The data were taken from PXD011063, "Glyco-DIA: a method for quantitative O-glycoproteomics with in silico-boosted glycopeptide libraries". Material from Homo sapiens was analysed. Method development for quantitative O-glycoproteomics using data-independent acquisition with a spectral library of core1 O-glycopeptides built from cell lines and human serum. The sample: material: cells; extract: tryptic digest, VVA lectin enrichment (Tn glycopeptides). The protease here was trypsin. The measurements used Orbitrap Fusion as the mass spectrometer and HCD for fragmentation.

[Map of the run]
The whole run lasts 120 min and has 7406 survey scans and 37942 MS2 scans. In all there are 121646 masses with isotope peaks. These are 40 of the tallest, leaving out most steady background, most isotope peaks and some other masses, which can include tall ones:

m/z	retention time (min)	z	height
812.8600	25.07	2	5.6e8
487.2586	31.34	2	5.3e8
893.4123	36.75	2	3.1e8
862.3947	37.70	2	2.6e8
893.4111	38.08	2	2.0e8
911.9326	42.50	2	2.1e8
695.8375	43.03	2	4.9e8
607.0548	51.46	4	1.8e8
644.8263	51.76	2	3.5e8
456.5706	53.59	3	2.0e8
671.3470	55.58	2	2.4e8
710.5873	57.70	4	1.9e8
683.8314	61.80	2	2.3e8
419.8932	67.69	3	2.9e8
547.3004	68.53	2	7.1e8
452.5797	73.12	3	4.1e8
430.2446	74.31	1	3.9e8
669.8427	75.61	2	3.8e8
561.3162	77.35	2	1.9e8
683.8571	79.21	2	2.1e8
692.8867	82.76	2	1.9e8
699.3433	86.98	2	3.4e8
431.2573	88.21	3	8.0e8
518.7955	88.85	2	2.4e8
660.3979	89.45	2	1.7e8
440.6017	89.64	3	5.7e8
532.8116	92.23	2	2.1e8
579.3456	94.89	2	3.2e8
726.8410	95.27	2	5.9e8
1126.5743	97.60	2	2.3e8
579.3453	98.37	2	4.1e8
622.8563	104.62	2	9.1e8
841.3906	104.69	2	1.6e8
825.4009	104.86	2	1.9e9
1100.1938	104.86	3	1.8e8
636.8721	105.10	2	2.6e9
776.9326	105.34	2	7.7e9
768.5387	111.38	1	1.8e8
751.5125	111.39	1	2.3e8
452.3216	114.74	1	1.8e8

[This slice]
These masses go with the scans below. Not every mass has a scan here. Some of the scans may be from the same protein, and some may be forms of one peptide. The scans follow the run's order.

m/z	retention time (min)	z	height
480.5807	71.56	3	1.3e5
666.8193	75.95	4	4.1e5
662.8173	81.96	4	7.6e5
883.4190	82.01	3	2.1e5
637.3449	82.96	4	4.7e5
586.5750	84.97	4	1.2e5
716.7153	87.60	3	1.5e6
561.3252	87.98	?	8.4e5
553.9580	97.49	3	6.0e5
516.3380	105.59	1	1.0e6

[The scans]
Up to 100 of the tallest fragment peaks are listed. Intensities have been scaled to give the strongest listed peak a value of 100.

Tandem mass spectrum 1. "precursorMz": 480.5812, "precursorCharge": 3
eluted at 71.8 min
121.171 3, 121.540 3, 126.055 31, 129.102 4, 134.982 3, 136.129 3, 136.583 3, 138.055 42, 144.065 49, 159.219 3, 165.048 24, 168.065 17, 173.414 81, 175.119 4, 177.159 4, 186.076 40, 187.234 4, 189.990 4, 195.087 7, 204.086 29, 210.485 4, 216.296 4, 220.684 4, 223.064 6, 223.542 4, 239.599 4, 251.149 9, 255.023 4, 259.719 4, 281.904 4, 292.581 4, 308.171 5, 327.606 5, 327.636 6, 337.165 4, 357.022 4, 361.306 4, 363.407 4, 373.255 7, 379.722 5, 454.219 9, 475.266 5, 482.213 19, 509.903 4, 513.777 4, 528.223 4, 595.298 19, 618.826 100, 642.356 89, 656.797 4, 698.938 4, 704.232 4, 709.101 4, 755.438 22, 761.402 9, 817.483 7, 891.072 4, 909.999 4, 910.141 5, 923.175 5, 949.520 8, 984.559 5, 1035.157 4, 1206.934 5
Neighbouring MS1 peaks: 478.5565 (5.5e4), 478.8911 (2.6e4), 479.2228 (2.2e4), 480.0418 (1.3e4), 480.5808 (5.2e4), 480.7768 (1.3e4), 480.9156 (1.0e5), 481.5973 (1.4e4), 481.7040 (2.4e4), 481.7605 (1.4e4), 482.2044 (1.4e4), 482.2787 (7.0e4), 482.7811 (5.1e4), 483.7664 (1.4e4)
Best match: WT(+203.08)GHIPGDVVR - 0.90
From: Protein-tyrosine sulfotransferase 2 (TPST2, O60704)
What each peak is: 618.83 is Y0(2+); 642.36 is y6; 144.07 is HexNAc fragment oxonium; 138.06 is HexNAc fragment oxonium; 186.08 is HexNAc-H2O oxonium; 204.09 is HexNAc oxonium; 755.44 is y7; 595.30 is b5; 482.21 is b4; 168.07 is HexNAc-2H2O oxonium; 454.22 is a4; 251.15 is internal HI; 949.52 is y9; 195.09 is internal GH; 373.26 is y3; 308.17 is internal GHI; 475.27 is y9(2+); 175.12 is y1

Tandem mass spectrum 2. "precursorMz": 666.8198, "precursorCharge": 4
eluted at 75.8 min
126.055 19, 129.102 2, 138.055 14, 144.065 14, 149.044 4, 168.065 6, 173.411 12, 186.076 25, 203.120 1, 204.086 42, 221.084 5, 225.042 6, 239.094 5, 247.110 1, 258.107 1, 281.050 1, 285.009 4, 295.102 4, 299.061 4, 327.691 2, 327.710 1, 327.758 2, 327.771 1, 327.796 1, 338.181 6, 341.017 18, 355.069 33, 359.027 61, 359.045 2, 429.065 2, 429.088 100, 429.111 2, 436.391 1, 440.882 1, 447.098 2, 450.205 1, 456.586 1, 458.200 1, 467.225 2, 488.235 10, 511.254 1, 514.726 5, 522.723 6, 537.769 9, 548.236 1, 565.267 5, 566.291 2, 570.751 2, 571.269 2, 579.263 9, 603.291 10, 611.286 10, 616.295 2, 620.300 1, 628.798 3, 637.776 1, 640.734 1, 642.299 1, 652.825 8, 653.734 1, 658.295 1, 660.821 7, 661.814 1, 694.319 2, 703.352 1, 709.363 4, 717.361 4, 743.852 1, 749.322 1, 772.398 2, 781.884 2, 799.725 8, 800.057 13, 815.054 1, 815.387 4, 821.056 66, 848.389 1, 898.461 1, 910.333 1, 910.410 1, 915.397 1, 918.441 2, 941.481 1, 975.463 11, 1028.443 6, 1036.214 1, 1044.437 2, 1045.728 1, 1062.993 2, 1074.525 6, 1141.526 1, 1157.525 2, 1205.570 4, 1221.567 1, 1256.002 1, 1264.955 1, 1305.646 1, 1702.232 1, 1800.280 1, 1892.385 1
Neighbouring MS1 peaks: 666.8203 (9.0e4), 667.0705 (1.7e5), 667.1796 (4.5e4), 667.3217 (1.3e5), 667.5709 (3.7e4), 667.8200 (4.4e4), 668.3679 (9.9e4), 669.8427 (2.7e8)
Best match: GAM(+15.99)RPEQEELVMVGT(+203.08)NHVEYR - 0.90
From: Protein-tyrosine sulfotransferase 2 (TPST2, O60704)
What each peak is: 821.06 is Y0(3+); 204.09 is HexNAc oxonium; 186.08 is HexNAc-H2O oxonium; 144.07 is HexNAc fragment oxonium; 138.06 is HexNAc fragment oxonium; 975.46 is y8; 488.24 is y8(2+); 603.29 is y10(2+); 537.77 is y9(2+); 579.26 is b10(2+); 652.83 is y11(2+); 522.72 is b9(2+); 1074.53 is y9; 168.07 is HexNAc-2H2O oxonium; 338.18 is y2; 1205.57 is y10; 709.36 is y12(2+); 628.80 is b11(2+); 467.23 is y3; 1157.53 is b10; 566.29 is y4; 918.44 is y7; 570.75 is b10-NH3(2+); 1044.44 is b9; 694.32 is b12(2+); 915.40 is b8; 458.20 is b8(2+); 743.85 is b13(2+); 658.30 is b6; 703.35 is y5; 258.11 is internal EQ

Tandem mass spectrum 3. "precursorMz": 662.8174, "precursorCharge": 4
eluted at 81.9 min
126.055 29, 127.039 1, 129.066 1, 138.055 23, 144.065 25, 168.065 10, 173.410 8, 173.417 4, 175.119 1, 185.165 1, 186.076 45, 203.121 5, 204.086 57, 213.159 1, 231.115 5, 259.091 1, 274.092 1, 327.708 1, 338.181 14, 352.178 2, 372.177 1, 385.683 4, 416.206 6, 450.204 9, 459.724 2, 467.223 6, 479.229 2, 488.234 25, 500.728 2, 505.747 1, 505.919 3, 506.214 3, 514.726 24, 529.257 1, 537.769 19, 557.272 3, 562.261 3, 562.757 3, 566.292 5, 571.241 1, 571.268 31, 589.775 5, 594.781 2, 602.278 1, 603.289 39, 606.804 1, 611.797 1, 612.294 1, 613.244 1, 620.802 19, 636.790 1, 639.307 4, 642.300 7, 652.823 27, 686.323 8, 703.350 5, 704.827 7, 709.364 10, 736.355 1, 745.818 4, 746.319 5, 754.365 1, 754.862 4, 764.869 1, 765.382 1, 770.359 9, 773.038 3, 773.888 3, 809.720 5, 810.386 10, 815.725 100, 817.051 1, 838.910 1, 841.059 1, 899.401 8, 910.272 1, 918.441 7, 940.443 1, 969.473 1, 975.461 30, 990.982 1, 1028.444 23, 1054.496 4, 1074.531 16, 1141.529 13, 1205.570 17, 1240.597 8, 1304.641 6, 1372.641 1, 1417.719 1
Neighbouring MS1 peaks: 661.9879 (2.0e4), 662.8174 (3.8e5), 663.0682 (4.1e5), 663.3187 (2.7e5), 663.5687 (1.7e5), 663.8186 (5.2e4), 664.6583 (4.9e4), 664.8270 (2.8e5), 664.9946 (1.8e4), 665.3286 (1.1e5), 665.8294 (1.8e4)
Best match: GAMRPEQEELVMVGT(+203.08)NHVEYR - 0.90
From: Protein-tyrosine sulfotransferase 2 (TPST2, O60704)
What each peak is: 815.73 is Y0(3+); 204.09 is HexNAc oxonium; 186.08 is HexNAc-H2O oxonium; 603.29 is y10(2+); 571.27 is b10(2+); 975.46 is y8; 652.82 is y11(2+); 488.23 is y8(2+); 144.07 is HexNAc fragment oxonium; 514.73 is b9(2+); 1028.44 is b9; 138.06 is HexNAc fragment oxonium; 620.80 is b11(2+); 537.77 is y9(2+); 1205.57 is y10; 1074.53 is y9; 338.18 is y2; 1141.53 is b10; 709.36 is y12(2+); 168.07 is HexNAc-2H2O oxonium; 450.20 is b8(2+); 770.36 is b7; 899.40 is b8; 686.32 is b12(2+); 1240.60 is b11; 642.30 is b6; 918.44 is y7; 416.21 is b4; 1304.64 is y11; 467.22 is y3; 231.12 is internal VM; 566.29 is y4; 203.12 is internal VM-CO; 703.35 is y5; 385.68 is b7(2+); 1054.50 is b19(2+); 506.21 is b9-NH3(2+); 562.76 is b10-NH3(2+); 773.89 is y13(2+); 773.04 is y19(3+); 562.26 is b10-H2O(2+); 479.23 is y8-H2O(2+); 352.18 is y5(2+); 594.78 is y10-NH3(2+); 459.72 is y7(2+); 612.29 is b11-NH3(2+); 213.16 is internal LV; 611.80 is b11-H2O(2+); 1417.72 is y12; 175.12 is y1; 259.09 is internal EE; 185.17 is internal LV-CO; 129.07 is b2; 372.18 is internal EEL; 940.44 is b17(2+); 529.26 is y9-NH3(2+); 613.24 is internal PEQEE

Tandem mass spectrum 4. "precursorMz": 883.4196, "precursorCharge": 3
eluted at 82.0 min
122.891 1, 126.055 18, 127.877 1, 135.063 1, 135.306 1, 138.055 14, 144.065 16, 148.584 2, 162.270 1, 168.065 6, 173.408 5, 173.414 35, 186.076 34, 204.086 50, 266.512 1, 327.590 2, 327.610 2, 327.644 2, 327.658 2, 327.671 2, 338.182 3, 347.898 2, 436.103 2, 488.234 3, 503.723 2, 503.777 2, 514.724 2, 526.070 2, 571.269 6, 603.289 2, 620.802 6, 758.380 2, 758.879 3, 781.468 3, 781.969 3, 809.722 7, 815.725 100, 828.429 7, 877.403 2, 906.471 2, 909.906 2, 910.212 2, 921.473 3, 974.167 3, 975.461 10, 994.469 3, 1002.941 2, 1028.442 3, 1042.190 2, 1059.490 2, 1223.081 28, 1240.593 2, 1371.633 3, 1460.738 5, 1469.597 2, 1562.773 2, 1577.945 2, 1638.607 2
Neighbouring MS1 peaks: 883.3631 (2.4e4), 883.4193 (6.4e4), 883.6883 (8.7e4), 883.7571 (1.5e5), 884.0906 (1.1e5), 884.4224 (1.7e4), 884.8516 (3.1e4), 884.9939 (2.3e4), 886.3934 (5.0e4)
Best match: no reliable match

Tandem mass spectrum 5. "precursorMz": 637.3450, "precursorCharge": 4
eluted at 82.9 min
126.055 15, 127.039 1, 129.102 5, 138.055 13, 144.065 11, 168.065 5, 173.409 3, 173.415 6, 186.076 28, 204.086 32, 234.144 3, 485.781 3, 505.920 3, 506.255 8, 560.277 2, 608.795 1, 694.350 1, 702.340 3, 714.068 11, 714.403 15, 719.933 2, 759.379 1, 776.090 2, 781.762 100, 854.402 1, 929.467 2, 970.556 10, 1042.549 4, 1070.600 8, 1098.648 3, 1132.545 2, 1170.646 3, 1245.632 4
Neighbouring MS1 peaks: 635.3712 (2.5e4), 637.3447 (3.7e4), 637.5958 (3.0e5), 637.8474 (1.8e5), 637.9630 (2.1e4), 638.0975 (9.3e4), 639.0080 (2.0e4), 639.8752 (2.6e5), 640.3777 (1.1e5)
Best match: unidentified

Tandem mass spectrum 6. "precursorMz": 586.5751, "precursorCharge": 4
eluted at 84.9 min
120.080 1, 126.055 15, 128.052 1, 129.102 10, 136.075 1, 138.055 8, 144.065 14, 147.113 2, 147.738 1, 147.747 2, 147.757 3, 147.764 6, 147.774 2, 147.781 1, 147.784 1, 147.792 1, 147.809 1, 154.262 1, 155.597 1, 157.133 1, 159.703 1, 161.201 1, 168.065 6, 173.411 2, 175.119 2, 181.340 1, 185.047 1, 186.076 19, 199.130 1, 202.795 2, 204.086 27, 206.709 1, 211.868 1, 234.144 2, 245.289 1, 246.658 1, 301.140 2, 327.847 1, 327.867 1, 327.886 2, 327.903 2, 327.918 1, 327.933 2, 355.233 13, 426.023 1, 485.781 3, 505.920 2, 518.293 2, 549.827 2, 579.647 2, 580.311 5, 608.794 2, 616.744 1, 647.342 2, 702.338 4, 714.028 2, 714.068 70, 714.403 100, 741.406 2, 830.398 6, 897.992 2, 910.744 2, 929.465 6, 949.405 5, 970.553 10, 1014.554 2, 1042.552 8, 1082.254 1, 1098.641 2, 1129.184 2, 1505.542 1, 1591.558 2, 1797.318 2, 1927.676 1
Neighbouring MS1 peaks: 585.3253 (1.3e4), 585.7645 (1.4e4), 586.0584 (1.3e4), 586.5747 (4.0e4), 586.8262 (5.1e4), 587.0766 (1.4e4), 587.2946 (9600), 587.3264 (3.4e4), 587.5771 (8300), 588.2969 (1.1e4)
Best match: not identified

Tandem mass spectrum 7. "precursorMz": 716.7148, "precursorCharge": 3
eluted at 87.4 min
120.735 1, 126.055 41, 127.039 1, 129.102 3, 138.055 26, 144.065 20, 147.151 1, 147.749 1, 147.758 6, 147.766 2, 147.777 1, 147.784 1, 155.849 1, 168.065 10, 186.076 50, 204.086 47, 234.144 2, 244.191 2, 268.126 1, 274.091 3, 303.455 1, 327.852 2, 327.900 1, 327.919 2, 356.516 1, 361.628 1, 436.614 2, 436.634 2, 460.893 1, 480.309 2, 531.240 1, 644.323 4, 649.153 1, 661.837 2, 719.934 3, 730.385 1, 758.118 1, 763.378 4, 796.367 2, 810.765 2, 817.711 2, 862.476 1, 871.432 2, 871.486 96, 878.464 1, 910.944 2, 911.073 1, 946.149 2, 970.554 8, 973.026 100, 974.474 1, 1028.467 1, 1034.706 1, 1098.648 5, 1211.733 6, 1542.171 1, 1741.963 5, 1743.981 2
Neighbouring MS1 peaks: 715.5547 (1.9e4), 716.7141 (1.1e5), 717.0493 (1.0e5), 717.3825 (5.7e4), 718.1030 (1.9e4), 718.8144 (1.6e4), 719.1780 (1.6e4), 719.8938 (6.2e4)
Best match: unassigned

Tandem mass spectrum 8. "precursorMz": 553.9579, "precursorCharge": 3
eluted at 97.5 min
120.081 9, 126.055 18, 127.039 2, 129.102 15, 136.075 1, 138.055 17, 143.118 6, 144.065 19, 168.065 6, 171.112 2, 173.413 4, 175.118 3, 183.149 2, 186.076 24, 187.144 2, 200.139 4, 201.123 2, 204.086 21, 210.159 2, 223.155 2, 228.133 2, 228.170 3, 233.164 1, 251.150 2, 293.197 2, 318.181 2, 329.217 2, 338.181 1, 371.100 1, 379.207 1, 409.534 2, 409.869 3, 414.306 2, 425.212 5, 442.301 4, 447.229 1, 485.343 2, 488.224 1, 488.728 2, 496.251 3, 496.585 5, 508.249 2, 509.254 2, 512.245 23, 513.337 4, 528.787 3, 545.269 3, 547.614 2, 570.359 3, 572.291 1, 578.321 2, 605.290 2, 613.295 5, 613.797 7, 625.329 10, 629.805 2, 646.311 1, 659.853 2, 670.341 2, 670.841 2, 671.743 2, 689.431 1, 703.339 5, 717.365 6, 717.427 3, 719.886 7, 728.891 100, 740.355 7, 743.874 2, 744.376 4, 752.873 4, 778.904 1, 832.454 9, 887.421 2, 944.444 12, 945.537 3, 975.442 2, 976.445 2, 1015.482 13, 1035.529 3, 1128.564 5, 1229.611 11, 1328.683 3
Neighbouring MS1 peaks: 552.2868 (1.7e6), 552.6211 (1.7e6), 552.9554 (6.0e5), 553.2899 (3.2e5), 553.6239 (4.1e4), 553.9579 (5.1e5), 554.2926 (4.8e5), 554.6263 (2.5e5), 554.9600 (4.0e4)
Best match: KVTIAGFDLSSYR + O-linked sugar of composition HexNAc1 (+203.079 Da) (site open) - 0.90
From: Protein-tyrosine sulfotransferase 2 (TPST2, O60704)
What each peak is: 728.89 is Y0(2+); 186.08 is HexNAc-H2O oxonium; 512.25 is y4; 204.09 is HexNAc oxonium; 144.07 is HexNAc fragment oxonium; 138.06 is HexNAc fragment oxonium; 1015.48 is y9; 944.44 is y8; 1229.61 is y11; 625.33 is y5; 832.45 is b8; 120.08 is imm(F); 740.36 is y6; 168.07 is HexNAc-2H2O oxonium; 425.21 is y3; 1128.56 is y10; 513.34 is b5; 442.30 is b4; 228.17 is b2; 1328.68 is y12; 570.36 is b6; 175.12 is y1; 945.54 is b9; 717.43 is b7; 329.22 is b3; 201.12 is internal VT; 414.31 is a4; 508.25 is y9(2+); 887.42 is y7; 485.34 is a5; 210.16 is b2-H2O; 136.08 is imm(Y); 689.43 is a7; 338.18 is y2

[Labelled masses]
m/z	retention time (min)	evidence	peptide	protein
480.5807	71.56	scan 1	WT(+203.08)GHIPGDVVR	TPST2
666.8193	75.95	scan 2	GAM(+15.99)RPEQEELVMVGT(+203.08)NHVEYR	TPST2
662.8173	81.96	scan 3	GAMRPEQEELVMVGT(+203.08)NHVEYR	TPST2
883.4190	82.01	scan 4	unlabelled	-
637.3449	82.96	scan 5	unlabelled	-
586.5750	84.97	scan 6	unlabelled	-
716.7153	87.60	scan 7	unlabelled	-
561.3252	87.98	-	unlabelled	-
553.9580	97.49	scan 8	KVTIAGFDLSSYR plus O-linked sugar of composition HexNAc1 (+203.079 Da), site not determined	TPST2
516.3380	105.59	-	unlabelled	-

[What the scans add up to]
- Scans 1, 2, 3 and 8: 3 peptides of Protein-tyrosine sulfotransferase 2 (TPST2, O60704). These scans cover residues 43-63, 196-208 and 301-311 of its 377 residues.